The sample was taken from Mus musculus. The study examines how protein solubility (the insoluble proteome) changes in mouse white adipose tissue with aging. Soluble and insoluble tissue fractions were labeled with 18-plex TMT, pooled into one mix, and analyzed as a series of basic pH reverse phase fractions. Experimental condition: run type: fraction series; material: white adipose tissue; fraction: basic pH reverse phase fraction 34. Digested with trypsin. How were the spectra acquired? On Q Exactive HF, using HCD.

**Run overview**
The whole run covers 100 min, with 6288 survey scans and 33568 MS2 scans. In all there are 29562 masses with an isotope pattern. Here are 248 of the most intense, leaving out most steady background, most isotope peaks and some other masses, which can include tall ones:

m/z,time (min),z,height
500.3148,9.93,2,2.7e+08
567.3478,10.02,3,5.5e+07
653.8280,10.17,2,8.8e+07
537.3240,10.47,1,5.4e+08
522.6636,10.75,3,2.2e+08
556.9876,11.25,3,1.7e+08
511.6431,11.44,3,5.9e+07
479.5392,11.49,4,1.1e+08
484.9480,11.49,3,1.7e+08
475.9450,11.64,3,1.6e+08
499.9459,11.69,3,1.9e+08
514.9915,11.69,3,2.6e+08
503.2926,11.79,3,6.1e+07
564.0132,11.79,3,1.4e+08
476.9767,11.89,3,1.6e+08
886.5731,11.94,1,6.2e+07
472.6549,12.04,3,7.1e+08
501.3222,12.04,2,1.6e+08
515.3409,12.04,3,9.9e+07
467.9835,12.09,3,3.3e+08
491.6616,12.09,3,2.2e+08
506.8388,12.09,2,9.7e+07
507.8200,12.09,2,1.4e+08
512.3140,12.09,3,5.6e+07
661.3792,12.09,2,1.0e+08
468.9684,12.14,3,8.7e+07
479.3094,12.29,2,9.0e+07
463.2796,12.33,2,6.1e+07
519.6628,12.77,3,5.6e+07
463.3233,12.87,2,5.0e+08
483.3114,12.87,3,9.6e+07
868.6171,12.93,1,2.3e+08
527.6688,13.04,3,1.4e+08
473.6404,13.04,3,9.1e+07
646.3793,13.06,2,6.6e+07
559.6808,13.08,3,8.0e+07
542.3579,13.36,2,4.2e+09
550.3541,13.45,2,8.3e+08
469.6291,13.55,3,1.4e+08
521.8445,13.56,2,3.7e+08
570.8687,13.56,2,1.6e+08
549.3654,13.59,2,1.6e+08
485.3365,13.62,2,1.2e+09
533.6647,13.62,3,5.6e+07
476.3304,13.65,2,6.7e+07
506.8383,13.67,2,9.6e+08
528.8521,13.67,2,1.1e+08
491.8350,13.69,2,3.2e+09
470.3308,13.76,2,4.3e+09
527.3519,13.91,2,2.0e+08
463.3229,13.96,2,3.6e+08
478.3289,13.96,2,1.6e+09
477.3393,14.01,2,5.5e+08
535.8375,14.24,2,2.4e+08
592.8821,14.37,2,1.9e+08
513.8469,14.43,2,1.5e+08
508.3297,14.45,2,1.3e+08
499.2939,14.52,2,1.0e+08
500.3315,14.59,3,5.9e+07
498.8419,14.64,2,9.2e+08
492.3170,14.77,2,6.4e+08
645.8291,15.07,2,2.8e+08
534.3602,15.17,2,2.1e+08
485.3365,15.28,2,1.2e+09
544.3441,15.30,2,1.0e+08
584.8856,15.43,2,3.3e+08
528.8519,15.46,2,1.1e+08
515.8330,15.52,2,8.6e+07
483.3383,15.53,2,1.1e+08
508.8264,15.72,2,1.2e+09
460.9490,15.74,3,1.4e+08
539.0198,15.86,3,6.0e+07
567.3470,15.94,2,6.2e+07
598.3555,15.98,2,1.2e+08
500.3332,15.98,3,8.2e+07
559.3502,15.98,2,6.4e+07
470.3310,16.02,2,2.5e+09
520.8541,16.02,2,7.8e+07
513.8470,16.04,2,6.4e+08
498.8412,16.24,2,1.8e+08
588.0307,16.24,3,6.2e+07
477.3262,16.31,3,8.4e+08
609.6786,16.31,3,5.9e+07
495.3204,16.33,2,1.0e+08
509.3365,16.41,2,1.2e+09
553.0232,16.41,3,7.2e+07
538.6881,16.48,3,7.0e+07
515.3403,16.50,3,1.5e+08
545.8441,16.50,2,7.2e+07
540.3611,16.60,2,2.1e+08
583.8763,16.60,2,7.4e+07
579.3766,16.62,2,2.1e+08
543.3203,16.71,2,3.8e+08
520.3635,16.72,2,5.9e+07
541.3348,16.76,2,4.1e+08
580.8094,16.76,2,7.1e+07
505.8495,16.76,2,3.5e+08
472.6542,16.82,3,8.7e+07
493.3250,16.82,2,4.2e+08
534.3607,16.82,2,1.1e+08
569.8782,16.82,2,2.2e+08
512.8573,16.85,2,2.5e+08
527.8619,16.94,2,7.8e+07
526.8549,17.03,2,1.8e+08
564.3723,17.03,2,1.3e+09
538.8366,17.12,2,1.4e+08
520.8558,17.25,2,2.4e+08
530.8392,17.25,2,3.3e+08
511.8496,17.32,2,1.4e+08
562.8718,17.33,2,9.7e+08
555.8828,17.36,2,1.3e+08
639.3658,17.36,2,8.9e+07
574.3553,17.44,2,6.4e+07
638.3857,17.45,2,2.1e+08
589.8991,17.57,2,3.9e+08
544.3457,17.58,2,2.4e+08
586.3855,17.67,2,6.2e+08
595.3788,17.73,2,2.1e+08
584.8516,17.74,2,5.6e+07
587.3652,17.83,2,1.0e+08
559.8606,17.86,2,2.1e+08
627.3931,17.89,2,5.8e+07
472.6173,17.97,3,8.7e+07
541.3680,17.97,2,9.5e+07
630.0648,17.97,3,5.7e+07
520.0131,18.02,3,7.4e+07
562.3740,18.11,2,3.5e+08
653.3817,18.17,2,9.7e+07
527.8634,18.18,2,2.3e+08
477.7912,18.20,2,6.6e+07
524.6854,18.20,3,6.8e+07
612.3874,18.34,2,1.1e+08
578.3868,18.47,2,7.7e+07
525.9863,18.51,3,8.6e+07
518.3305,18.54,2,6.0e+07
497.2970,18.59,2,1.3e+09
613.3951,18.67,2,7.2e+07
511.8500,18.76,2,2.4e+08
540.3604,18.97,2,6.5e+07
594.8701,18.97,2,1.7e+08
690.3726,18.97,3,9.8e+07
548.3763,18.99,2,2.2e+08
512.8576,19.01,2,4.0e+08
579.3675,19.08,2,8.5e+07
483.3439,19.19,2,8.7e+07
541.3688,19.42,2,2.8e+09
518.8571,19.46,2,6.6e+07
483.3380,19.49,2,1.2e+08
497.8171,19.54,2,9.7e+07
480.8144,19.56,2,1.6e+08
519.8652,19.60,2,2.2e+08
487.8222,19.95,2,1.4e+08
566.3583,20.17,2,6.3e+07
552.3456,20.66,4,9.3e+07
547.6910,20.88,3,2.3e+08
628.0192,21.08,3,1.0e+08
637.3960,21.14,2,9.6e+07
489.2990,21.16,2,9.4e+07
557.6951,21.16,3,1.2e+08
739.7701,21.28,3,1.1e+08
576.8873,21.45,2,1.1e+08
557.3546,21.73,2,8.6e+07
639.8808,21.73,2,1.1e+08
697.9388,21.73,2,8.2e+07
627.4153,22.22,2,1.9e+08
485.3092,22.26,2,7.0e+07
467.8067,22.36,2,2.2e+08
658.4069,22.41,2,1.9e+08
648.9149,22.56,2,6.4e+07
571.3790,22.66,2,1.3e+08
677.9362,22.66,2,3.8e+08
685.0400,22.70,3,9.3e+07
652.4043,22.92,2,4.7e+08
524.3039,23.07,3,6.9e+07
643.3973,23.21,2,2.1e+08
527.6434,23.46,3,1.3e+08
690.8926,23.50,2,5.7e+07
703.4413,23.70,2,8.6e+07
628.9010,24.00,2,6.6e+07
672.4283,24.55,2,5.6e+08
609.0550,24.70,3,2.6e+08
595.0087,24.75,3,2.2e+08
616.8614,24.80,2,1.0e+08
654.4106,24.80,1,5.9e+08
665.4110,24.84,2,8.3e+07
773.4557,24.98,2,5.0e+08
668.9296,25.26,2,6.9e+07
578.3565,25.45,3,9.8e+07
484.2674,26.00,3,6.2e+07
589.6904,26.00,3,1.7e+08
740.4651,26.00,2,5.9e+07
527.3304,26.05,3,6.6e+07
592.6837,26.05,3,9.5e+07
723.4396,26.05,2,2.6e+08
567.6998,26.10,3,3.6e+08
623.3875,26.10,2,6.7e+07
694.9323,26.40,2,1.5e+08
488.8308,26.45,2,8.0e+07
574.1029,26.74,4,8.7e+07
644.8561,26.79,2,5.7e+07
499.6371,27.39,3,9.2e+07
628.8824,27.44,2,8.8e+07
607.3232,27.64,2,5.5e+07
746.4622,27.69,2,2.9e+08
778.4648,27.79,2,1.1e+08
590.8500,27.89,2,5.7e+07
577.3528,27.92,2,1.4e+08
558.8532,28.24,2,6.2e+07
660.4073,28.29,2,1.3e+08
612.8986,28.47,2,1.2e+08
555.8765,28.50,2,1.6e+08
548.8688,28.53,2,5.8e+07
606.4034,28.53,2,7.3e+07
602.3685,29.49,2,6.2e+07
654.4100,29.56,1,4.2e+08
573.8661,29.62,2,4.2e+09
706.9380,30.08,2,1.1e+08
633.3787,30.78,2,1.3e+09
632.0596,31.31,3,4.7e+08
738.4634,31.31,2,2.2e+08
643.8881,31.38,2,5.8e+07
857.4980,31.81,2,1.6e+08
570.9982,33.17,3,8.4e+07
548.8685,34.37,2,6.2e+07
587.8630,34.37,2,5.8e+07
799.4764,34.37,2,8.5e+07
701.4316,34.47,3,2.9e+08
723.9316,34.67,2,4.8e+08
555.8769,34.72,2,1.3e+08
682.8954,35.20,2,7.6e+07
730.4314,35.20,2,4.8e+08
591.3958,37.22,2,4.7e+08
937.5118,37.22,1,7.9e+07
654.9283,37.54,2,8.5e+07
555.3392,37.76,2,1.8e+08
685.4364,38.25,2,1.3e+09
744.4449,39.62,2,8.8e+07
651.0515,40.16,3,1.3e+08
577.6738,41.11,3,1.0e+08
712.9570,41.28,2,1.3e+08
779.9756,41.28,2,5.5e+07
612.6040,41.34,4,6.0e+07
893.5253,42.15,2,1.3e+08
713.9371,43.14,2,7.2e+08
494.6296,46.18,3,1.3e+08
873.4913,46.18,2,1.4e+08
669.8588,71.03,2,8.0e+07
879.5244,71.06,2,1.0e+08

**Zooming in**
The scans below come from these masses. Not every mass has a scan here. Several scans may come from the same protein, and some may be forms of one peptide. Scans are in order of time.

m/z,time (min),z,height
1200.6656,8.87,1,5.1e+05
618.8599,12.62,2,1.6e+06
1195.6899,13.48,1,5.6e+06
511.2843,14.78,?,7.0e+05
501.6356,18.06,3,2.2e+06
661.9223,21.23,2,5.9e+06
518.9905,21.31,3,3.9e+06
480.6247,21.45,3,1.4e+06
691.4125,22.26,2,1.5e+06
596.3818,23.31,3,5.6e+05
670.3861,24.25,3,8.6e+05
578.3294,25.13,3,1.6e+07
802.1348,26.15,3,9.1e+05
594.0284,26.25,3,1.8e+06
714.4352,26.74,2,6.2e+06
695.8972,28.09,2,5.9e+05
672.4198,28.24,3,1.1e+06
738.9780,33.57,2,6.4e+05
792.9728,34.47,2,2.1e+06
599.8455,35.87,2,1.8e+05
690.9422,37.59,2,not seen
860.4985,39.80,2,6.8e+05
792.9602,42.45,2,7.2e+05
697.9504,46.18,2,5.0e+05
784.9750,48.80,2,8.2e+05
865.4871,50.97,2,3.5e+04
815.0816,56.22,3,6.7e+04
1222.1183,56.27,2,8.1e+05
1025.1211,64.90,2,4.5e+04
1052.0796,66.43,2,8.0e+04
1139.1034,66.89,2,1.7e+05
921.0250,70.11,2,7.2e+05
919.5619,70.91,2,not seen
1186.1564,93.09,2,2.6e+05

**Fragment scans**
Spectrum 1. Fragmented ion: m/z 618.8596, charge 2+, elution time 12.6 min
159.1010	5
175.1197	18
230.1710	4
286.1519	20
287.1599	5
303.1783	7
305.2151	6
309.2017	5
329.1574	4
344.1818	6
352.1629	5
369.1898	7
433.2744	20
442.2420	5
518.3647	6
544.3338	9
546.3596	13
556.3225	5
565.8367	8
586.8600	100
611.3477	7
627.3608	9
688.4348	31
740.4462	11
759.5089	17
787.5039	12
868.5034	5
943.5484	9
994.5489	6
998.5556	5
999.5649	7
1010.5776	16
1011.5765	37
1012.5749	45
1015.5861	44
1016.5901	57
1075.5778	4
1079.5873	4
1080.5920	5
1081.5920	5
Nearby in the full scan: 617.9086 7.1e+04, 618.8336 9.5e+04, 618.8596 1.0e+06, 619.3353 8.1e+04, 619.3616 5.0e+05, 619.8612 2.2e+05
First choice: (+304.21)-QIAAVM(+15.99)QR
Estimated probability: 99%
Source protein: Aspartate aminotransferase, cytoplasmic (Got1, P05201)
Matched peaks: {"y1": 175.1197, "y2-NH3": 286.1519, "y2": 303.1783, "intact tag": 305.2151, "b1": 433.2744, "a2": 518.3647, "b2": 546.3596, "y5-CH4SO": 556.3225, "parent-CH4SO²⁺": 586.8600, "y6-CH4SO": 627.3608, "b4": 688.4348, "y7-CH4SO": 740.4462, "a5": 759.5089, "b5": 787.5039}

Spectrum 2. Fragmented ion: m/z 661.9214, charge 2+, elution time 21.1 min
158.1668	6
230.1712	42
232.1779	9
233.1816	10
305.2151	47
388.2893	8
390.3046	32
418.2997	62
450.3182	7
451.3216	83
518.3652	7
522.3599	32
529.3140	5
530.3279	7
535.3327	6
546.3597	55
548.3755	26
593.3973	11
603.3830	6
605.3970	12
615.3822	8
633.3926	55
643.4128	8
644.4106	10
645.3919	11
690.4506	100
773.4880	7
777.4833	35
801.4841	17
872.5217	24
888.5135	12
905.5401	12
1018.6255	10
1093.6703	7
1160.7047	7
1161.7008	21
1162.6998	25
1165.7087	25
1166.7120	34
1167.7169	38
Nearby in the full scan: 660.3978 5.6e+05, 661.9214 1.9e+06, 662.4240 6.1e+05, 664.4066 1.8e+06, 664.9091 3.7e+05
First choice: (+304.21)-LQSPAAK(+304.21)
Estimated probability: 99%
Source protein: Periplakin (Ppl, Q9R269)
Matched peaks: {"intact tag": 305.2151, "a1": 390.3046, "b1": 418.2997, "y1": 451.3216, "a2": 518.3652, "y2": 522.3599, "b2": 546.3597, "y3": 593.3973, "a3": 605.3970, "b3-H2O": 615.3822, "b3": 633.3926, "y4": 690.4506, "a5": 773.4880, "y5": 777.4833, "b5": 801.4841, "b6": 872.5217, "y6-NH3": 888.5135, "y6": 905.5401}

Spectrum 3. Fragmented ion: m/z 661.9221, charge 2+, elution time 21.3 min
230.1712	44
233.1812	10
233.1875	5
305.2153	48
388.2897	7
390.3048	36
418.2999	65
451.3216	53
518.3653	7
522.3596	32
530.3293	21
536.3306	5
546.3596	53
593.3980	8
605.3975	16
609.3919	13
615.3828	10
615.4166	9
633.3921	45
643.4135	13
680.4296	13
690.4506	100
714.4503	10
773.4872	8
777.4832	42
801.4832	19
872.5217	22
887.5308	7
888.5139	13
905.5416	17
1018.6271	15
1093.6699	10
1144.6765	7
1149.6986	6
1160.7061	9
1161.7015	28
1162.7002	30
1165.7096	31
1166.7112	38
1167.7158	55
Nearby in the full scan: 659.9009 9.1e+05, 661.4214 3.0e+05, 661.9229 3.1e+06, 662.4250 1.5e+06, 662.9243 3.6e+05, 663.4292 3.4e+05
Same precursor as scan 2 and at about the same time. Shared peaks include scan 2's b5, b6, y1, y2, y3, y4, y5 and y6.
First choice: (+304.21)-LQSPAAK(+304.21)
Estimated probability: 99%
Source protein: Periplakin (Ppl, Q9R269)
Matched peaks: {"intact tag": 305.2153, "a1": 390.3048, "b1": 418.2999, "y1": 451.3216, "a2": 518.3653, "y2": 522.3596, "b2": 546.3596, "y3": 593.3980, "a3": 605.3975, "b3-H2O": 615.3828, "b3": 633.3921, "y4": 690.4506, "a5": 773.4872, "y5": 777.4832, "b5": 801.4832, "b6": 872.5217, "y6-H2O": 887.5308, "y6-NH3": 888.5139, "y6": 905.5416}

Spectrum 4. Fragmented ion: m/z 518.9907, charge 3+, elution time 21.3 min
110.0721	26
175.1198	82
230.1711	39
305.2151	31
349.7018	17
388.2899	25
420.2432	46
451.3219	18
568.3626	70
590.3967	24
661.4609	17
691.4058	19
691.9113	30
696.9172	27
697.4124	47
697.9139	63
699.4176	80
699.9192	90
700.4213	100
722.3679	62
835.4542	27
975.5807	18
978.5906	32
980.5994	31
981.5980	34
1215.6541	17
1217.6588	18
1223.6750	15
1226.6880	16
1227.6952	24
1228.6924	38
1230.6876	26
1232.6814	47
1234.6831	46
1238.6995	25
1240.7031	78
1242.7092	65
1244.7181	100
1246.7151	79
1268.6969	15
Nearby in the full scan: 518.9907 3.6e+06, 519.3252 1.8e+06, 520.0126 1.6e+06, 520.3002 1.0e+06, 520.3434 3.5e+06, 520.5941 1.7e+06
First choice: (+304.21)-DTSNLLK(+304.21)R
Estimated probability: 98%
Source protein: Cysteine sulfinic acid decarboxylase (Csad, Q9DBE0)
Matched peaks: {"y1": 175.1198, "intact tag": 305.2151, "b1": 420.2432, "y7²⁺": 568.3626, "y2-NH3": 590.3967, "b4": 722.3679, "b5": 835.4542}

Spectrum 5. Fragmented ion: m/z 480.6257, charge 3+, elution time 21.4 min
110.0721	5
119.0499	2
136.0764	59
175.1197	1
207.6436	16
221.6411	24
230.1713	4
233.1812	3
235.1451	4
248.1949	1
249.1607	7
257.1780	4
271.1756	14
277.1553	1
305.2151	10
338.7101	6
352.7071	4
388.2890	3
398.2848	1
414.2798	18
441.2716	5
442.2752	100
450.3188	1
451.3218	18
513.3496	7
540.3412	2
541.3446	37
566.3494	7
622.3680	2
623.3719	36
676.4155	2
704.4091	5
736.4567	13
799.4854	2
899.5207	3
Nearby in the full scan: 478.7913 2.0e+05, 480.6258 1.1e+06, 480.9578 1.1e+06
First choice: (+304.21)-HVYLGDK(+304.21)
Estimated probability: 99%
Source protein: Integrin alpha-5 (Itga5, P11688)
Matched peaks: {"imm. H": 110.0721, "imm. Y": 136.0764, "b1²⁺": 221.6411, "internal YL-CO": 249.1607, "b2²⁺": 271.1756, "internal YL": 277.1553, "intact tag": 305.2151, "b3²⁺": 352.7071, "a1": 414.2798, "b1": 442.2752, "y1": 451.3218, "a2": 513.3496, "b2": 541.3446, "y2": 566.3494, "y3": 623.3719, "a3": 676.4155, "b3": 704.4091, "y4": 736.4567, "b4-H2O": 799.4854, "y5": 899.5207}

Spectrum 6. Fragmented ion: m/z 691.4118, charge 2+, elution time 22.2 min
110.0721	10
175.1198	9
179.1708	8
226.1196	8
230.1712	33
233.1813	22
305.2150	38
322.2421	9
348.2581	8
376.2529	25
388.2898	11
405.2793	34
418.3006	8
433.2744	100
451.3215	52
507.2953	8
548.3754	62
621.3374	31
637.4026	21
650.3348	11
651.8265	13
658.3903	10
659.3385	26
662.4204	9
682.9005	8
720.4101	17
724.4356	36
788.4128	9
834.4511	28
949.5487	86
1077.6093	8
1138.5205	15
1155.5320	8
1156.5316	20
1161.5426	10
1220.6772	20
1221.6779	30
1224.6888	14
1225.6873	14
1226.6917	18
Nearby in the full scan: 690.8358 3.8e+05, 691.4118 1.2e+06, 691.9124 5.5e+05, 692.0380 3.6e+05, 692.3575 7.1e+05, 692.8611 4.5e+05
First choice: (+304.21)-AMNVNPK(+304.21)
Estimated probability: 99%
Source protein: Mitochondria-eating protein (Spata18, Q0P557)
Matched peaks: {"intact tag": 305.2150, "a1": 348.2581, "b1": 376.2529, "y1": 451.3215, "b2": 507.2953, "y2": 548.3754, "b3": 621.3374, "y3": 662.4204, "parent-NH3²⁺": 682.9005, "b4": 720.4101, "b5": 834.4511}

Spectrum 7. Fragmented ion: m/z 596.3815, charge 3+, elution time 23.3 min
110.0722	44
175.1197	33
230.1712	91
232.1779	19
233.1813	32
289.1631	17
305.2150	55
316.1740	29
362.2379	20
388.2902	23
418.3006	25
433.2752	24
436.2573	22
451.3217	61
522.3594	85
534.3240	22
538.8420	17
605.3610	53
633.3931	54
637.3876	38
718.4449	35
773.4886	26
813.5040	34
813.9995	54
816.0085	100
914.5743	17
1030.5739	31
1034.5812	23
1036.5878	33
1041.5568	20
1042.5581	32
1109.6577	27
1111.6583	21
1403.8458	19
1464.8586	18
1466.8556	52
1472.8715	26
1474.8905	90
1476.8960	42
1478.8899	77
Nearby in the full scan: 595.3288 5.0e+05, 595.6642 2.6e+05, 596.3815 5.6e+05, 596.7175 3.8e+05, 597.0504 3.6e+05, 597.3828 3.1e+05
First choice: (+304.21)-GATAIK(+304.21)DAK(+304.21)
Estimated probability: 99%
Source protein: Phosphoglycerate mutase 2 (Pgam2, O70250)
Matched peaks: {"intact tag": 305.2150, "b1": 362.2379, "b2": 433.2752, "y1": 451.3217, "y2": 522.3594, "b3": 534.3240, "b4": 605.3610, "b7²⁺": 633.3931, "y3": 637.3876, "b5": 718.4449}

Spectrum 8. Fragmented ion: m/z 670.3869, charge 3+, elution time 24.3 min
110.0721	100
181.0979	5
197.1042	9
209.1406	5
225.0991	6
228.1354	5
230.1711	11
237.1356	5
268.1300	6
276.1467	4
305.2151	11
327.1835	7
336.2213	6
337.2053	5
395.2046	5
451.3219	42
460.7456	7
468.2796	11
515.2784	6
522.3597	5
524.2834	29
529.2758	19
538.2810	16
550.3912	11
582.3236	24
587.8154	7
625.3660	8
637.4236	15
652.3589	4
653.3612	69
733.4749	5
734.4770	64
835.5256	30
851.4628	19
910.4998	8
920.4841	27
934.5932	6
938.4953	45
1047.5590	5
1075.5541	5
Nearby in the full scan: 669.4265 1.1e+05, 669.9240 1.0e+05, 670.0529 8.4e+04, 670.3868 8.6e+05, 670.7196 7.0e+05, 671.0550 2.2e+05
First choice: (+304.21)-YNAPTSHVTPSVK(+304.21)
Estimated probability: 99%
Source protein: C-Jun-amino-terminal kinase-interacting protein 4 (Spag9, Q58A65)
Matched peaks: {"imm. H": 110.0721, "internal SH-CO": 197.1042, "internal HV-CO": 209.1406, "internal SH": 225.0991, "internal HV": 237.1356, "intact tag": 305.2151, "y1": 451.3219, "b1": 468.2796, "b7-H2O²⁺": 529.2758, "b7²⁺": 538.2810, "y2": 550.3912, "b2": 582.3236, "b8²⁺": 587.8154, "a3": 625.3660, "y3": 637.4236, "b3": 653.3612, "y4": 734.4770, "y5": 835.5256, "b5": 851.4628, "a6": 910.4998, "b6-H2O": 920.4841, "y6": 934.5932, "b6": 938.4953, "a7": 1047.5590, "b7": 1075.5541}

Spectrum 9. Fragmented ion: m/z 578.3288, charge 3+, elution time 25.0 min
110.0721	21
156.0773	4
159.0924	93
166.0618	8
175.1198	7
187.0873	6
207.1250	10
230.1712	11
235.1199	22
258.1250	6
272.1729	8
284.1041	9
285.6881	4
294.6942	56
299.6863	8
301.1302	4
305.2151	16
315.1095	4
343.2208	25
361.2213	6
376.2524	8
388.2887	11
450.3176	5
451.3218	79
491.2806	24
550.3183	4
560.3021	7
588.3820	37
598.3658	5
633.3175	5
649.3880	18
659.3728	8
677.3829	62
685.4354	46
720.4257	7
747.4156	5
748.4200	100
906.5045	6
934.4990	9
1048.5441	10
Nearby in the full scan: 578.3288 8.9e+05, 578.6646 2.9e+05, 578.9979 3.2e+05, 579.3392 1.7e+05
First choice: (+304.21)-ADSVAWNPHK(+304.21)
Estimated probability: 99%
Source protein: Cysteine sulfinic acid decarboxylase (Csad, Q9DBE0) (or a close relative)
Matched peaks: {"imm. H": 110.0721, "imm. W": 159.0924, "internal PH-CO": 207.1250, "internal PH": 235.1199, "internal AW": 258.1250, "y2²⁺": 294.6942, "internal WN": 301.1302, "intact tag": 305.2151, "y3²⁺": 343.2208, "b1": 376.2524, "y1": 451.3218, "b2": 491.2806, "a3": 550.3183, "b3-H2O": 560.3021, "y2": 588.3820, "b9-NH3²⁺": 633.3175, "a4": 649.3880, "b4-H2O": 659.3728, "b4": 677.3829, "y3": 685.4354, "a5": 720.4257, "b5": 748.4200, "a6": 906.5045, "b6": 934.4990, "b7": 1048.5441}

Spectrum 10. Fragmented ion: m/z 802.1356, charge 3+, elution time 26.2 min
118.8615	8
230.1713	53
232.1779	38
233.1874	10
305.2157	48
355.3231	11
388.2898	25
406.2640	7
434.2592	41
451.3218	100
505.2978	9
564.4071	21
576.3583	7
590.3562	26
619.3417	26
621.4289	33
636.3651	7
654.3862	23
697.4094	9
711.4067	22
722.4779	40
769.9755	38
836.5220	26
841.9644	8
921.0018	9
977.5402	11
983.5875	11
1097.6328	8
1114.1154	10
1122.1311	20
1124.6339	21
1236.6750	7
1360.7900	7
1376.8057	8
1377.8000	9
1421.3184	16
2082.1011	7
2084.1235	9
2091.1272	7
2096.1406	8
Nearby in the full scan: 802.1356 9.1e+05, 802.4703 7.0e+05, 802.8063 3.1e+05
First choice: (+304.21)-EANK(+304.21)QQNFNTGIK(+304.21)
Estimated probability: 99%
Source protein: Spectrin alpha chain, non-erythrocytic 1 (Sptan1, P16546)
Matched peaks: {"intact tag": 305.2157, "a1": 406.2640, "b1": 434.2592, "y1": 451.3218, "b2": 505.2978, "y2": 564.4071, "b5²⁺": 590.3562, "b3": 619.3417, "y3": 621.4289, "b6²⁺": 654.3862, "b7²⁺": 711.4067, "y4": 722.4779, "y5": 836.5220, "b9²⁺": 841.9644, "b11²⁺": 921.0018, "b12²⁺": 977.5402, "y6": 983.5875, "y7": 1097.6328}

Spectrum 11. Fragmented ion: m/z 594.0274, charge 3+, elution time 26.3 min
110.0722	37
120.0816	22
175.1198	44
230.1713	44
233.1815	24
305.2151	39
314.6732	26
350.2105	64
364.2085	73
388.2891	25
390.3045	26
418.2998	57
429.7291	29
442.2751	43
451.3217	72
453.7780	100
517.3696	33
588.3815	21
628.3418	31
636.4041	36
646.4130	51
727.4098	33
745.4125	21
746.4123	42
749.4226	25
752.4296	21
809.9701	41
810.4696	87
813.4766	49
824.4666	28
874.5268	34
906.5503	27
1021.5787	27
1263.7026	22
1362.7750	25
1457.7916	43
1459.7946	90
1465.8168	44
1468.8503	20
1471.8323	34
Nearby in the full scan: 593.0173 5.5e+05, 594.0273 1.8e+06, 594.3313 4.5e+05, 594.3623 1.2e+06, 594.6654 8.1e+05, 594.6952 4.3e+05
First choice: (+304.21)-LVEIDNGK(+304.21)QR
Estimated probability: 99%
Source protein: Prelamin-A/C (Lmna, P48678)
Matched peaks: {"y1": 175.1198, "intact tag": 305.2151, "a1": 390.3045, "b1": 418.2998, "y5²⁺": 453.7780, "b2": 517.3696, "b3": 646.4130, "b5": 874.5268, "y5": 906.5503, "y6": 1021.5787, "y8": 1263.7026, "y9": 1362.7750}

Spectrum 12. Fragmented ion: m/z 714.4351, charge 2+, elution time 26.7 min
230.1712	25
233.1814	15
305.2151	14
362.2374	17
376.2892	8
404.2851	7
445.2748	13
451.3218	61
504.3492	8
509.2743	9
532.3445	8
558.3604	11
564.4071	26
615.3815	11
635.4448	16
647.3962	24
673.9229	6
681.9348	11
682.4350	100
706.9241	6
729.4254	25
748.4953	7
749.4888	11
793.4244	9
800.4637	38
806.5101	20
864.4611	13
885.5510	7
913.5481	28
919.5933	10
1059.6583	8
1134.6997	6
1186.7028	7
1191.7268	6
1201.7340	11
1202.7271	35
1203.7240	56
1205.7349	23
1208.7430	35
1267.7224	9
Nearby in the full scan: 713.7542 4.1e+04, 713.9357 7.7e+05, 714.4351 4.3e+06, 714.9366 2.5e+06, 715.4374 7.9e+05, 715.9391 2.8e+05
First choice: (+304.21)-GM(+15.99)LGNAIK(+304.21)
Estimated probability: 99%
Source protein: Phospholipid hydroperoxide glutathione peroxidase GPX4 (Gpx4, O70325)
Matched peaks: {"intact tag": 305.2151, "b1": 362.2374, "b2-CH4SO": 445.2748, "y1": 451.3218, "b2": 509.2743, "b3-CH4SO": 558.3604, "y2": 564.4071, "b4-CH4SO": 615.3815, "y3": 635.4448, "parent-CH4SO²⁺": 682.4350, "b5-CH4SO": 729.4254, "y4": 749.4888, "b5": 793.4244, "b6-CH4SO": 800.4637, "y5": 806.5101, "b6": 864.4611, "b7-CH4SO": 913.5481, "y6": 919.5933}

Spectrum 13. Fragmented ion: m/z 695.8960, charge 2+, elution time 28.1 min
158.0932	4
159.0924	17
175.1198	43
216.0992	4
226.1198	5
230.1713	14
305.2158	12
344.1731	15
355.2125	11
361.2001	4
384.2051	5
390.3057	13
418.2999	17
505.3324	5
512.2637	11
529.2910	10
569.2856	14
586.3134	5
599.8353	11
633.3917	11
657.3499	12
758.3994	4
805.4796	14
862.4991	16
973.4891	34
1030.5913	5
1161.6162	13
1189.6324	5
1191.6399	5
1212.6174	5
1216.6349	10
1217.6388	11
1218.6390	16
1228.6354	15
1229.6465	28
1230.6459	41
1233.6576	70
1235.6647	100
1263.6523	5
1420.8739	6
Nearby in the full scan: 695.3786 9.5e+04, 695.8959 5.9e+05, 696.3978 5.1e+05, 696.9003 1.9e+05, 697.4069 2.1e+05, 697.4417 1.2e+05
First choice: (+304.21)-LSQTAGPAWR
Estimated probability: 99%
Source protein: Alpha-ketoglutarate-dependent dioxygenase alkB homolog 3 (Alkbh3, Q8K1E6)
Matched peaks: {"y1-NH3": 158.0932, "imm. W": 159.0924, "y1": 175.1198, "internal AGP": 226.1198, "intact tag": 305.2158, "y2-NH3": 344.1731, "y2": 361.2001, "a1": 390.3057, "b1": 418.2999, "b2": 505.3324, "y4-NH3": 512.2637, "y4": 529.2910, "y5-NH3": 569.2856, "y5": 586.3134, "b3": 633.3917, "y6": 657.3499, "y7": 758.3994, "b5": 805.4796, "b6": 862.4991, "y9": 973.4891, "b8": 1030.5913}

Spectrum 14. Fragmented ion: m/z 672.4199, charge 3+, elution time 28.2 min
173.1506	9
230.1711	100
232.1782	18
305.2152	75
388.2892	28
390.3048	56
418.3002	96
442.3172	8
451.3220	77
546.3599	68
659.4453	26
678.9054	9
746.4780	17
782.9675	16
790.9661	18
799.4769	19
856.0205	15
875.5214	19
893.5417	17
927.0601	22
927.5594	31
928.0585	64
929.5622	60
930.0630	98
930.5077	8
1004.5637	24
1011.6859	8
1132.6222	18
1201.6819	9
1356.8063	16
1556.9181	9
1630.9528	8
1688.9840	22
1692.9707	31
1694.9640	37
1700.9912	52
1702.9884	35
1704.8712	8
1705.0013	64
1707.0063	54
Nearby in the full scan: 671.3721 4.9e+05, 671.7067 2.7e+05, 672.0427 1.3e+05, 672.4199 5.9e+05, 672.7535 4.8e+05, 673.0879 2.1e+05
First choice: (+304.21)-IQLSEEQK(+304.21)K(+304.21)
Estimated probability: 99%
Source protein: Periplakin (Ppl, Q9R269)
Matched peaks: {"intact tag": 305.2152, "a1": 390.3048, "b1": 418.3002, "y2²⁺": 442.3172, "y1": 451.3220, "b2": 546.3599, "b3": 659.4453, "y6²⁺": 678.9054, "b4": 746.4780, "b8²⁺": 782.9675, "y8-NH3²⁺": 790.9661, "y8²⁺": 799.4769, "b5": 875.5214, "b6": 1004.5637, "y3": 1011.6859, "b7": 1132.6222, "y6": 1356.8063}

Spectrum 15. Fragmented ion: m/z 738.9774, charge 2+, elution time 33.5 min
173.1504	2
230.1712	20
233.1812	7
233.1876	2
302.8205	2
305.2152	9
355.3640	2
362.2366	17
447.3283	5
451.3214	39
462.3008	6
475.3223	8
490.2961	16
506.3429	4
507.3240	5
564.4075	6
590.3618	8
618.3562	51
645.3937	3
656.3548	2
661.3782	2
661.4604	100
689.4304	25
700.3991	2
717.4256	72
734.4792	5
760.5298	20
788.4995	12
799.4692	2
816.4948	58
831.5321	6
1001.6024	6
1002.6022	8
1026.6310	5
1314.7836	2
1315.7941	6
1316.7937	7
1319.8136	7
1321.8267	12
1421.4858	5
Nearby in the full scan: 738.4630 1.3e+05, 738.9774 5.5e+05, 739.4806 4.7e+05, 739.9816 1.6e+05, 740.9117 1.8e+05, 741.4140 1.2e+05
First choice: (+304.21)-GQQVVPLK(+304.21)
Estimated probability: 99%
Source protein: Periplakin (Ppl, Q9R269)
Matched peaks: {"intact tag": 305.2152, "b1": 362.2366, "y1": 451.3214, "a2": 462.3008, "b2": 490.2961, "y2": 564.4075, "a3": 590.3618, "b3": 618.3562, "y3": 661.4604, "a4": 689.4304, "b4-NH3": 700.3991, "b4": 717.4256, "y4": 760.5298, "a5": 788.4995, "b5-NH3": 799.4692, "b5": 816.4948, "b7": 1026.6310}

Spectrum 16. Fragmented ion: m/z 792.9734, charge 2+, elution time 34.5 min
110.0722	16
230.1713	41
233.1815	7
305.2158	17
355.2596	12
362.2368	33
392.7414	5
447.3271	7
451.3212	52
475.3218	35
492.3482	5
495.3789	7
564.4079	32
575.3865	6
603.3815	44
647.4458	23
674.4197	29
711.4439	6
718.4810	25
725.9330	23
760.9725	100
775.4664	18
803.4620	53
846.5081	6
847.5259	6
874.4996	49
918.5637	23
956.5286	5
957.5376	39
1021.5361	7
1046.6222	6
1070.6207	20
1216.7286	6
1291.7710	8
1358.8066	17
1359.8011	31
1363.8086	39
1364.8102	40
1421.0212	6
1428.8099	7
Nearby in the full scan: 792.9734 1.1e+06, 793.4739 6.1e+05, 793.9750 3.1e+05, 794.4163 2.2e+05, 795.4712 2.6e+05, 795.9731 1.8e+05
First choice: (+304.21)-GLQAEAM(+15.99)LK(+304.21)
Estimated probability: 99%
Source protein: Guanylate-binding protein 2 (Gbp2, Q9Z0E6)
Matched peaks: {"intact tag": 305.2158, "b1": 362.2368, "a2": 447.3271, "y1": 451.3212, "b2": 475.3218, "y2": 564.4079, "a3": 575.3865, "b3": 603.3815, "y3-CH4SO": 647.4458, "b4": 674.4197, "y3": 711.4439, "y4-CH4SO": 718.4810, "parent-CH4SO²⁺": 760.9725, "a5": 775.4664, "b5": 803.4620, "a6": 846.5081, "y5-CH4SO": 847.5259, "b6": 874.4996, "y6-CH4SO": 918.5637, "b7-CH4SO": 957.5376, "b7": 1021.5361, "y7-CH4SO": 1046.6222, "b8-CH4SO": 1070.6207}

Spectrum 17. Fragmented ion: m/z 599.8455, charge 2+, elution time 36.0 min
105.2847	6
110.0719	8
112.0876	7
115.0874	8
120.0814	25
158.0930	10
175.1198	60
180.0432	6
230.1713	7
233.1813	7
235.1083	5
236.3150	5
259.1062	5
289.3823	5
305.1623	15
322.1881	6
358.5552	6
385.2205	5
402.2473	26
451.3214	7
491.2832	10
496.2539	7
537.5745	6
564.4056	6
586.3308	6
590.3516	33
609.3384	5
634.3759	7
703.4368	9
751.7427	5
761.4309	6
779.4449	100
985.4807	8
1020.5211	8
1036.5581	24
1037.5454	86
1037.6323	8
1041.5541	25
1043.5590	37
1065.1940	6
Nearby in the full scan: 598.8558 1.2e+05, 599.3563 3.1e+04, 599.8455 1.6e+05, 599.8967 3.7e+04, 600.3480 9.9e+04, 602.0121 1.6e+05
First choice: (+304.21)-DAVLSSFR
Estimated probability: 99%
Source protein: Sialoadhesin (Siglec1, Q62230)
Matched peaks: {"imm. R-NH3": 112.0876, "imm. F": 120.0814, "y1-NH3": 158.0930, "y1": 175.1198, "internal SF": 235.1083, "y2-NH3": 305.1623, "y2": 322.1881, "b2": 491.2832, "y4": 496.2539, "b3": 590.3516, "y5": 609.3384, "b4": 703.4368, "y7-H2O": 761.4309, "y7": 779.4449}

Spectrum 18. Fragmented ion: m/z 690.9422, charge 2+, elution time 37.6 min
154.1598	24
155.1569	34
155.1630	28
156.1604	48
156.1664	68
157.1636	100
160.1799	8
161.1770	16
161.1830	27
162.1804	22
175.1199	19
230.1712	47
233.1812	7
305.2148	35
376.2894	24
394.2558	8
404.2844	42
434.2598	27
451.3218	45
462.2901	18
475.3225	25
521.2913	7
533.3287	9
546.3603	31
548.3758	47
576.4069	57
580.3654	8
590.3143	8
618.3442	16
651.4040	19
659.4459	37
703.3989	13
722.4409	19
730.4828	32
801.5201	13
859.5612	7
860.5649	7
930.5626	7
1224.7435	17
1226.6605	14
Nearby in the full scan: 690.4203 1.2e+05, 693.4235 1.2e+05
First choice: (+304.21)-VAALAAEK(+304.21)
Estimated probability: 99%
Source protein: Periplakin (Ppl, Q9R269)
Matched peaks: {"intact tag": 305.2148, "a1": 376.2894, "b1": 404.2844, "y1": 451.3218, "b2": 475.3225, "b3": 546.3603, "y2": 580.3654, "y3": 651.4040, "b4": 659.4459, "y4": 722.4409, "b5": 730.4828, "b6": 801.5201, "b7": 930.5626}

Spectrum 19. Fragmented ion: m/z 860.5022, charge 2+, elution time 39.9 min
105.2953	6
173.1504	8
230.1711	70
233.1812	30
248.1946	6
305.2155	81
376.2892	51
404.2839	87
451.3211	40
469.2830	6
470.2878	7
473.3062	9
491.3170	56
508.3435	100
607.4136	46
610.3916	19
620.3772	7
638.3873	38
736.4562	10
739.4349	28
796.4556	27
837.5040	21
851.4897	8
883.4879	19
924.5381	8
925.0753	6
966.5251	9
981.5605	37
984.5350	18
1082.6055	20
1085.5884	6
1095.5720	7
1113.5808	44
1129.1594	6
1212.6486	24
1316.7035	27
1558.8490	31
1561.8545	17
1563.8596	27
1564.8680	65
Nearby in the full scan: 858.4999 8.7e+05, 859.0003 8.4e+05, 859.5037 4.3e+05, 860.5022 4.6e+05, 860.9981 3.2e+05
First choice: (+304.21)-VSFTGSTEVGK(+304.21)
Estimated probability: 99%
Source protein: Aldehyde dehydrogenase, cytosolic 1 (Aldh1a7, O35945)
Matched peaks: {"intact tag": 305.2155, "a1": 376.2892, "b1": 404.2839, "y1": 451.3211, "b2-H2O": 473.3062, "b2": 491.3170, "y2": 508.3435, "y3": 607.4136, "a3": 610.3916, "b3-H2O": 620.3772, "b3": 638.3873, "y4": 736.4562, "b4": 739.4349, "b5": 796.4556, "y5": 837.5040, "parent-H2O²⁺": 851.4897, "b6": 883.4879, "y6": 924.5381, "b7-H2O": 966.5251, "y7": 981.5605, "b7": 984.5350, "y8": 1082.6055, "a8": 1085.5884, "b8-H2O": 1095.5720, "b8": 1113.5808, "b9": 1212.6486, "y10": 1316.7035}

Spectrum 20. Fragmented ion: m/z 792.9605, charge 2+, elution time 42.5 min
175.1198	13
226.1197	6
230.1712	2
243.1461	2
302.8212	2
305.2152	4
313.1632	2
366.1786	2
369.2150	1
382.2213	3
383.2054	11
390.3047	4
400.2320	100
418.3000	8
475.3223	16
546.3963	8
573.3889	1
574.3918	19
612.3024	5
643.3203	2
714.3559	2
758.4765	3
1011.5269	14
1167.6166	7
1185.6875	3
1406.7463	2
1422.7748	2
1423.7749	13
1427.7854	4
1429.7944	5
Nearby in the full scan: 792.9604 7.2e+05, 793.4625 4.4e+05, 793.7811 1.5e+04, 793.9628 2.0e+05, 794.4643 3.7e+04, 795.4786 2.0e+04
First choice: (+304.21)-LGVPSIAAGDPQR
Estimated probability: 99%
Source protein: Butyrophilin-like protein 9 (Btnl9, Q8BJE2)
Matched peaks: {"y1": 175.1198, "internal PQ": 226.1197, "intact tag": 305.2152, "internal PSIA": 369.2150, "y3-H2O": 382.2213, "y3-NH3": 383.2054, "a1": 390.3047, "y3": 400.2320, "b1": 418.3000, "b2": 475.3223, "a3": 546.3963, "b3": 574.3918, "y6": 643.3203, "y7": 714.3559, "b5": 758.4765, "y10": 1011.5269, "y12": 1167.6166, "b10": 1185.6875}

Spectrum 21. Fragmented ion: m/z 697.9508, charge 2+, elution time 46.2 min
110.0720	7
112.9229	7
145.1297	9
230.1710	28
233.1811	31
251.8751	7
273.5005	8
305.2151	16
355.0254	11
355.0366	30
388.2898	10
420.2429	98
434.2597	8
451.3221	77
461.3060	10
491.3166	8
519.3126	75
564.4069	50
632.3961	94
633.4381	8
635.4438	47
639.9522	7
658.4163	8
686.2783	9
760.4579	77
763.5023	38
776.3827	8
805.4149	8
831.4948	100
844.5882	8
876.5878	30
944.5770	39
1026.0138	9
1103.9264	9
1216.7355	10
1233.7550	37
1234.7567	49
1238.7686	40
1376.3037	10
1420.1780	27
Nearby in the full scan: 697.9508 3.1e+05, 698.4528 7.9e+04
First choice: (+304.21)-DVIQAIK(+304.21)
Estimated probability: 50%
Alternatives: (+304.21)-DVLQALK(+304.21) (50%)
Leucine and isoleucine cannot be told apart here.
Source protein: 1-phosphatidylinositol 4,5-bisphosphate phosphodiesterase (Plcb4, Q91UZ1)
Matched peaks (best match): {"intact tag": 305.2151, "b1": 420.2429, "y1": 451.3221, "a2": 491.3166, "b2": 519.3126, "y2": 564.4069, "b3": 632.3961, "y3": 635.4438, "b4": 760.4579, "y4": 763.5023, "b5": 831.4948, "y5": 876.5878, "b6": 944.5770}

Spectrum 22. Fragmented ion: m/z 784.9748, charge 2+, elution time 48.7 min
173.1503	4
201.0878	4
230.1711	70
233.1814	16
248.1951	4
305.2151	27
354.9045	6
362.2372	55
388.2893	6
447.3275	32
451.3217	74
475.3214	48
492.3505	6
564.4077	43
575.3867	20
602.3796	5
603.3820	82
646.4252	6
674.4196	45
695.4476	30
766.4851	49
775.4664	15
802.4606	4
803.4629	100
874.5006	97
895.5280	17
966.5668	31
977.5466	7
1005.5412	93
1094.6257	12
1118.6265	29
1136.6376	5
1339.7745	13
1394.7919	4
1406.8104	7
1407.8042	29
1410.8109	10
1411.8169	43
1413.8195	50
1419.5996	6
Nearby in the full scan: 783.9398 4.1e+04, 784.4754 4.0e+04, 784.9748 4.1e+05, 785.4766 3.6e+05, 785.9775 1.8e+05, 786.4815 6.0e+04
Relative to scan 16, this peptide measures about 16.00 Da lighter. Recurring here: scan 16's b1, b2, b3, b4, b5, b6, y1 and y2. Shifted by that mass: that scan's b7 to 1005.5412, y3 to 695.4476.
First choice: (+304.21)-GLQAEAMLK(+304.21)
Estimated probability: 99%
Source protein: Guanylate-binding protein 2 (Gbp2, Q9Z0E6)
Matched peaks: {"internal AE": 201.0878, "intact tag": 305.2151, "b1": 362.2372, "a2": 447.3275, "y1": 451.3217, "b2": 475.3214, "y2": 564.4077, "a3": 575.3867, "b3": 603.3820, "a4": 646.4252, "b4": 674.4196, "y3": 695.4476, "y4": 766.4851, "a5": 775.4664, "b5": 803.4629, "b6": 874.5006, "y5": 895.5280, "y6": 966.5668, "a7": 977.5466, "b7": 1005.5412, "y7": 1094.6257, "b8": 1118.6265}

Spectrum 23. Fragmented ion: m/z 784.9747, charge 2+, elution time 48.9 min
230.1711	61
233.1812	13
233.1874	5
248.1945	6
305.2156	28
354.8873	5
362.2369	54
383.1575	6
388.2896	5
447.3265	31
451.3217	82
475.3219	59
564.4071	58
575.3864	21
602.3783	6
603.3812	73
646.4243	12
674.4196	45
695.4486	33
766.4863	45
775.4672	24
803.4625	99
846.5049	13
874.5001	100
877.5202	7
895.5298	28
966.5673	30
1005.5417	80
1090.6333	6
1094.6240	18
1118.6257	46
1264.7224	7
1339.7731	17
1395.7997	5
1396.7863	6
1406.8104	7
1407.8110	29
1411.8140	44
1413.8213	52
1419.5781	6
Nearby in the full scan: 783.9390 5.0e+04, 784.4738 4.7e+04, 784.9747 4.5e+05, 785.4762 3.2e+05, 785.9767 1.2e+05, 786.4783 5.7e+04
The same precursor as scan 22 and at about the same time. Shared peaks include that scan's b8, y1, y2, y3, y4, y5, y6 and y7.
First choice: (+304.21)-GLQAEAMLK(+304.21)
Estimated probability: 99%
Source protein: Guanylate-binding protein 2 (Gbp2, Q9Z0E6)
Matched peaks: {"intact tag": 305.2156, "b1": 362.2369, "a2": 447.3265, "y1": 451.3217, "b2": 475.3219, "y2": 564.4071, "a3": 575.3864, "b3": 603.3812, "a4": 646.4243, "b4": 674.4196, "y3": 695.4486, "y4": 766.4863, "a5": 775.4672, "b5": 803.4625, "a6": 846.5049, "b6": 874.5001, "y5-H2O": 877.5202, "y5": 895.5298, "y6": 966.5673, "b7": 1005.5417, "a8": 1090.6333, "y7": 1094.6240, "b8": 1118.6257}

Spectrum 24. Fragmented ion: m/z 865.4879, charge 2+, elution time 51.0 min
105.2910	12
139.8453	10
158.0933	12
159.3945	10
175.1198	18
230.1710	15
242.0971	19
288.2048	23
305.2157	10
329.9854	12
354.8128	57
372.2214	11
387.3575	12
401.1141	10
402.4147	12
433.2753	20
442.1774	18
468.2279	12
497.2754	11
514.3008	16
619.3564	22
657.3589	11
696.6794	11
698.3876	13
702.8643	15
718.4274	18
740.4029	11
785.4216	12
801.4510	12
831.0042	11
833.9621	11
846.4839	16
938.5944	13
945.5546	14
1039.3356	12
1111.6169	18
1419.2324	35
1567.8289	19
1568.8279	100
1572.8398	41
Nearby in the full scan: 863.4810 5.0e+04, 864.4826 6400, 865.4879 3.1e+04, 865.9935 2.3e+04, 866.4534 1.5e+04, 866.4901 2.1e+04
First choice: (+304.21)-GAWVQVSPSPELR
Estimated probability: 99%
Source protein: Sialoadhesin (Siglec1, Q62230)
Matched peaks: {"y1-NH3": 158.0933, "y1": 175.1198, "y2": 288.2048, "intact tag": 305.2157, "b2": 433.2753, "y4-NH3": 497.2754, "y4": 514.3008, "b3": 619.3564, "y6": 698.3876, "b4": 718.4274, "y7": 785.4216, "b5": 846.4839, "b6": 945.5546, "y10": 1111.6169}

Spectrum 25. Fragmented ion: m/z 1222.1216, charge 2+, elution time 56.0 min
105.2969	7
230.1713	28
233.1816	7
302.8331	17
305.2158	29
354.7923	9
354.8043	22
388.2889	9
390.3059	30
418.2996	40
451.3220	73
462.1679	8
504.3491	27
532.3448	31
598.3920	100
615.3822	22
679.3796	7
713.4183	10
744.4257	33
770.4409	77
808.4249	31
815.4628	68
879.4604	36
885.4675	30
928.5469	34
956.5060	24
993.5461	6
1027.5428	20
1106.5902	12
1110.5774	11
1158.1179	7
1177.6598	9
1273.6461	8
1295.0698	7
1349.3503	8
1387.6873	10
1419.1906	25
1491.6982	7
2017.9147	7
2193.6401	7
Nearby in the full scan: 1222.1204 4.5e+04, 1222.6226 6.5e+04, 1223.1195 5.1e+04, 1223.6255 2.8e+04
First choice: (+304.21)-LNM(+15.99)EAINYM(+15.99)AADGDFK(+304.21)
Estimated probability: 99%
Source protein: Galectin-1 (Lgals1, P16045)
Matched peaks: {"intact tag": 305.2158, "a1": 390.3059, "b1": 418.2996, "y1": 451.3220, "internal NM(+15.99)EA": 462.1679, "a2": 504.3491, "b2": 532.3448, "y2": 598.3920, "b3-CH4SO": 615.3822, "b3": 679.3796, "y3": 713.4183, "b4-CH4SO": 744.4257, "y4": 770.4409, "b4": 808.4249, "b5-CH4SO": 815.4628, "b5": 879.4604, "y5": 885.4675, "b6-CH4SO": 928.5469, "y6": 956.5060, "y7": 1027.5428, "b7": 1106.5902, "y8-CH4SO": 1110.5774, "y9-CH4SO": 1273.6461, "y10-CH4SO": 1387.6873}

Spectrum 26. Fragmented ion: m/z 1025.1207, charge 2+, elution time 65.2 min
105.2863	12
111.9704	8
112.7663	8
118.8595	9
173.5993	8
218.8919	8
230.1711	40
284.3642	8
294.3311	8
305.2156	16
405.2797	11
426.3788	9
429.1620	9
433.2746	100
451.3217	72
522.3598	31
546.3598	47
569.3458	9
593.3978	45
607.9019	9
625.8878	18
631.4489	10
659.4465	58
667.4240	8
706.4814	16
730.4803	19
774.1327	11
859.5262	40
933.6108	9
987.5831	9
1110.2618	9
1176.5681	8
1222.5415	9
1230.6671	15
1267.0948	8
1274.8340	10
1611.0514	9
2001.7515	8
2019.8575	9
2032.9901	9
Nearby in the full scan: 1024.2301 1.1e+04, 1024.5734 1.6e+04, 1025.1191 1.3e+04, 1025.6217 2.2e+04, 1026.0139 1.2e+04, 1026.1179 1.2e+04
First choice: (+304.21)-QLLAEQENIIAAK(+304.21)
Estimated probability: 99%
Source protein: Guanylate-binding protein 2 (Gbp2, Q9Z0E6)
Matched peaks: {"intact tag": 305.2156, "a1": 405.2797, "b1": 433.2746, "y1": 451.3217, "y2": 522.3598, "b2": 546.3598, "y3": 593.3978, "a3": 631.4489, "b3": 659.4465, "y4": 706.4814, "b4": 730.4803, "b5": 859.5262, "y6": 933.6108, "b6": 987.5831, "b8": 1230.6671}

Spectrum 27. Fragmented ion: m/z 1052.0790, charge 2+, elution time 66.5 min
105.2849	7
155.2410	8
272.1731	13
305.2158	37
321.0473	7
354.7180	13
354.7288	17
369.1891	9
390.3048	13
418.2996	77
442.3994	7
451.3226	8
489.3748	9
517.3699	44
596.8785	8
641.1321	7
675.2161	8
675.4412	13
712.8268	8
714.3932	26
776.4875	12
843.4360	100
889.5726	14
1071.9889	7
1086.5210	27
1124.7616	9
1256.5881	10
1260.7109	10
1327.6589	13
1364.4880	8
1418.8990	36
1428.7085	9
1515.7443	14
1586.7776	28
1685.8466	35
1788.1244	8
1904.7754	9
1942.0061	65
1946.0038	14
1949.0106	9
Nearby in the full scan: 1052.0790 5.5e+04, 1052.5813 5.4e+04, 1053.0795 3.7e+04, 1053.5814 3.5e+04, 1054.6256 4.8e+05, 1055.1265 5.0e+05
First choice: (+304.21)-LVASTLQGADELAGSNPR
Estimated probability: 99%
Source protein: Sialoadhesin (Siglec1, Q62230)
Matched peaks: {"y2": 272.1731, "intact tag": 305.2158, "y3-NH3": 369.1891, "a1": 390.3048, "b1": 418.2996, "a2": 489.3748, "b2": 517.3699, "b4": 675.4412, "y7": 714.3932, "b5": 776.4875, "y8": 843.4360, "b6": 889.5726, "y11": 1086.5210, "b10": 1260.7109, "y13": 1327.6589, "y14": 1428.7085, "y15": 1515.7443, "y16": 1586.7776, "y17": 1685.8466}

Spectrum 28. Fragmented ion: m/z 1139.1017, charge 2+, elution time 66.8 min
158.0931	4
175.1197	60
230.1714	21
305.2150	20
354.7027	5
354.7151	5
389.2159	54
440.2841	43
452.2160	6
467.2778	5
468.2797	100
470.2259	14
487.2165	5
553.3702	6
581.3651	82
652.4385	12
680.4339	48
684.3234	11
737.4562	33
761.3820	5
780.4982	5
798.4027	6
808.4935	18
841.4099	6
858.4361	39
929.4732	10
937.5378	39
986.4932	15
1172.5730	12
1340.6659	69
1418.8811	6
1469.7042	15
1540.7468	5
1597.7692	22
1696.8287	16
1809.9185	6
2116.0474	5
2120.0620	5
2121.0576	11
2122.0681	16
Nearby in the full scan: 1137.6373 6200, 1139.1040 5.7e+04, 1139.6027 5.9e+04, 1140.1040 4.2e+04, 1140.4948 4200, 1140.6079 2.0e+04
First choice: (+304.21)-YLVGAEPAWGAPGTVDVDR
Estimated probability: 99%
Source protein: Mitochondrial-processing peptidase subunit alpha (Pmpca, Q9DC61)
Matched peaks: {"y1-NH3": 158.0931, "y1": 175.1197, "intact tag": 305.2150, "y3": 389.2159, "a1": 440.2841, "b1": 468.2797, "internal PGTVD": 470.2259, "y4-NH3": 487.2165, "a2": 553.3702, "b2": 581.3651, "a3": 652.4385, "b3": 680.4339, "b4": 737.4562, "y7": 761.3820, "a5": 780.4982, "b5": 808.4935, "y8-NH3": 841.4099, "y8": 858.4361, "y9": 929.4732, "b6": 937.5378, "y10": 986.4932, "y11": 1172.5730, "y13": 1340.6659, "y14": 1469.7042, "y15": 1540.7468, "y16": 1597.7692, "y17": 1696.8287, "y18": 1809.9185}

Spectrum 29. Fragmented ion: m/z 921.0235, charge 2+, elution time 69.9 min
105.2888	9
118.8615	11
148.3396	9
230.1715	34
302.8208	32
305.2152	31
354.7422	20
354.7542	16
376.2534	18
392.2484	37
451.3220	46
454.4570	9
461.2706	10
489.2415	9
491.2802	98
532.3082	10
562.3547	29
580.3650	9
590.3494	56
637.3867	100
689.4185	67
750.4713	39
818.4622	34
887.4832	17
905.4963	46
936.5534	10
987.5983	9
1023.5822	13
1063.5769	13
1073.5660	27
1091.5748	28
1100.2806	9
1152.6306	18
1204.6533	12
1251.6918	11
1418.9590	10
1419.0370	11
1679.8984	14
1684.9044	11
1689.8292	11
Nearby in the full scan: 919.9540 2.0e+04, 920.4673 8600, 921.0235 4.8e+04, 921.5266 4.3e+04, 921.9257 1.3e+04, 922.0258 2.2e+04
First choice: (+304.21)-ADVVESWIGEK(+304.21)
Estimated probability: 99%
Source protein: Spectrin alpha chain, non-erythrocytic 1 (Sptan1, P16546) (or a close relative)
Matched peaks: {"intact tag": 305.2152, "b1": 376.2534, "y1": 451.3220, "b2": 491.2802, "a3": 562.3547, "y2": 580.3650, "b3": 590.3494, "y3": 637.3867, "b4": 689.4185, "y4": 750.4713, "b5": 818.4622, "b6-H2O": 887.4832, "b6": 905.4963, "y5": 936.5534, "y6": 1023.5822, "a7": 1063.5769, "b7-H2O": 1073.5660, "b7": 1091.5748, "y7": 1152.6306, "b8": 1204.6533, "y8": 1251.6918}

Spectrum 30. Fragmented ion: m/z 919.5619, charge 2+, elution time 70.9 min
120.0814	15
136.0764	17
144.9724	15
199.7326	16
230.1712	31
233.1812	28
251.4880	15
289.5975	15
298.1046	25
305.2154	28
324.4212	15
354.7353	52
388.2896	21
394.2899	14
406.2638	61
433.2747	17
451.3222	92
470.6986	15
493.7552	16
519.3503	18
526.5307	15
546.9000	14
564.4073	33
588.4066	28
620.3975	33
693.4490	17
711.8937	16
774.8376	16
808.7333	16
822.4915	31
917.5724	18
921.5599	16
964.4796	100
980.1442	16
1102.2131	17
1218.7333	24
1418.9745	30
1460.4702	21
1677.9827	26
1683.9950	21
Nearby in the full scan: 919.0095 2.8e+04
First choice: (+304.21)-TITPSLVEELK(+304.21)
Estimated probability: 99%
Source protein: Serine protease HTRA3 (Htra3, Q9D236)
Matched peaks: {"intact tag": 305.2154, "b1": 406.2638, "y1": 451.3222, "b2": 519.3503, "y2": 564.4073, "b3": 620.3975, "y3": 693.4490, "y4": 822.4915, "b6": 917.5724, "y5": 921.5599, "y8": 1218.7333}

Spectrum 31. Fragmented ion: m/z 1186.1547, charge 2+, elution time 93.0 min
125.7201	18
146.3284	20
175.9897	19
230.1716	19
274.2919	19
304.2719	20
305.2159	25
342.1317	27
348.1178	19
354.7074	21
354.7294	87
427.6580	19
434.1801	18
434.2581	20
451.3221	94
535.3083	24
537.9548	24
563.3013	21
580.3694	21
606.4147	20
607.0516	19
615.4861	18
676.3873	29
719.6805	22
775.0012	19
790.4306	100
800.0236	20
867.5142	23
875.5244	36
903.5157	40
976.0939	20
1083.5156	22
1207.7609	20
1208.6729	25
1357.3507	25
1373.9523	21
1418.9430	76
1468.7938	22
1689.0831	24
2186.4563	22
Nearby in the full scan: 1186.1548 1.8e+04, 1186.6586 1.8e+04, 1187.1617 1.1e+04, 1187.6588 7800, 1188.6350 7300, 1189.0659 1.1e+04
First choice: (+304.21)-EELGGLPEDFLSSLEK(+304.21)
Estimated probability: 99%
Source protein: Thimet oligopeptidase (Thop1, Q8C1A5)
Matched peaks: {"intact tag": 305.2159, "internal PED": 342.1317, "b1": 434.2581, "y1": 451.3221, "a2": 535.3083, "b2": 563.3013, "y2": 580.3694, "b3": 676.3873, "b5": 790.4306, "y5": 867.5142, "a6": 875.5244, "b6": 903.5157, "y10": 1468.7938}

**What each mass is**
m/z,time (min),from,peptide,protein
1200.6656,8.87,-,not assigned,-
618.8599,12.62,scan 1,(+304.21)-QIAAVM(+15.99)QR,Got1
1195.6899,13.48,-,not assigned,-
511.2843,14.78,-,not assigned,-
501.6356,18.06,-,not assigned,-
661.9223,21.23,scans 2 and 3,(+304.21)-LQSPAAK(+304.21),Ppl
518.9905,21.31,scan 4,(+304.21)-DTSNLLK(+304.21)R,Csad
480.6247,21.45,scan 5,(+304.21)-HVYLGDK(+304.21),Itga5
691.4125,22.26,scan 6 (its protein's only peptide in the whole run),(+304.21)-AMNVNPK(+304.21),Spata18 (rests on one peptide)
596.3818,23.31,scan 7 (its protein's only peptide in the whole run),(+304.21)-GATAIK(+304.21)DAK(+304.21),Pgam2 (rests on one peptide)
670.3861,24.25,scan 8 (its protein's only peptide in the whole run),(+304.21)-YNAPTSHVTPSVK(+304.21),Spag9 (rests on one peptide)
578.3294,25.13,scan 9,(+304.21)-ADSVAWNPHK(+304.21),Csad (or a close relative)
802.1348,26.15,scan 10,(+304.21)-EANK(+304.21)QQNFNTGIK(+304.21),Sptan1
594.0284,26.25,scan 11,(+304.21)-LVEIDNGK(+304.21)QR,Lmna
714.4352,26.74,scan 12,(+304.21)-GM(+15.99)LGNAIK(+304.21),Gpx4
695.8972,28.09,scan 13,(+304.21)-LSQTAGPAWR,Alkbh3
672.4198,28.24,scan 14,(+304.21)-IQLSEEQK(+304.21)K(+304.21),Ppl
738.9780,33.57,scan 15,(+304.21)-GQQVVPLK(+304.21),Ppl
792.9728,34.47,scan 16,(+304.21)-GLQAEAM(+15.99)LK(+304.21),Gbp2
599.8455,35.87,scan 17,(+304.21)-DAVLSSFR,Siglec1
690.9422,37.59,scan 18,(+304.21)-VAALAAEK(+304.21),Ppl
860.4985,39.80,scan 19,(+304.21)-VSFTGSTEVGK(+304.21),Aldh1a7
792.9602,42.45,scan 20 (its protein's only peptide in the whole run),(+304.21)-LGVPSIAAGDPQR,Btnl9 (rests on one peptide)
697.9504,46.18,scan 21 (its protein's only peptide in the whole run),(+304.21)-DVIQAIK(+304.21) (I or L uncertain),Plcb4 (rests on one peptide)
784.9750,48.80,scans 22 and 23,(+304.21)-GLQAEAMLK(+304.21),Gbp2
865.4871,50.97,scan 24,(+304.21)-GAWVQVSPSPELR,Siglec1
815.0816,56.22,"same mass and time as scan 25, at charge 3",(+304.21)-LNM(+15.99)EAINYM(+15.99)AADGDFK(+304.21),Lgals1
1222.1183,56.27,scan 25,(+304.21)-LNM(+15.99)EAINYM(+15.99)AADGDFK(+304.21),Lgals1
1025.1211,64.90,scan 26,(+304.21)-QLLAEQENIIAAK(+304.21),Gbp2
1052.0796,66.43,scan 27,(+304.21)-LVASTLQGADELAGSNPR,Siglec1
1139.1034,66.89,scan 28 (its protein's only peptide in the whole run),(+304.21)-YLVGAEPAWGAPGTVDVDR,Pmpca (rests on one peptide)
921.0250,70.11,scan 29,(+304.21)-ADVVESWIGEK(+304.21),Sptan1 (or a close relative)
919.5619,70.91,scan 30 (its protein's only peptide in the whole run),(+304.21)-TITPSLVEELK(+304.21),Htra3 (rests on one peptide)
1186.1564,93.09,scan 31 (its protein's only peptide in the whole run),(+304.21)-EELGGLPEDFLSSLEK(+304.21),Thop1 (rests on one peptide)

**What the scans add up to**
- Scans 2, 3, 14, 15 and 18: 4 peptides of Periplakin (Ppl, Q9R269). These scans cover residues 383-390, 826-832, 1036-1043 and 1311-1319 of its 1755 residues.
- Scans 4 and 9: 2 peptides of Cysteine sulfinic acid decarboxylase (Csad, Q9DBE0). These scans cover residues 296-305 and 320-327 of its 493 residues. 1 of the peptides could also come from a close relative.
- Scans 10 and 29: 2 peptides of Spectrin alpha chain, non-erythrocytic 1 (Sptan1, P16546). These scans cover residues 1656-1668 and 1985-1995 of its 2472 residues. 1 of the peptides could also come from a close relative.
- Scans 16, 22, 23 and 26: 2 peptides of Guanylate-binding protein 2 (Gbp2, Q9Z0E6). These scans cover residues 452-460 and 539-551 of its 589 residues.
- Scans 17, 24 and 27: 3 peptides of Sialoadhesin (Siglec1, Q62230). These scans cover residues 891-903, 1019-1036 and 1344-1351 of its 1695 residues.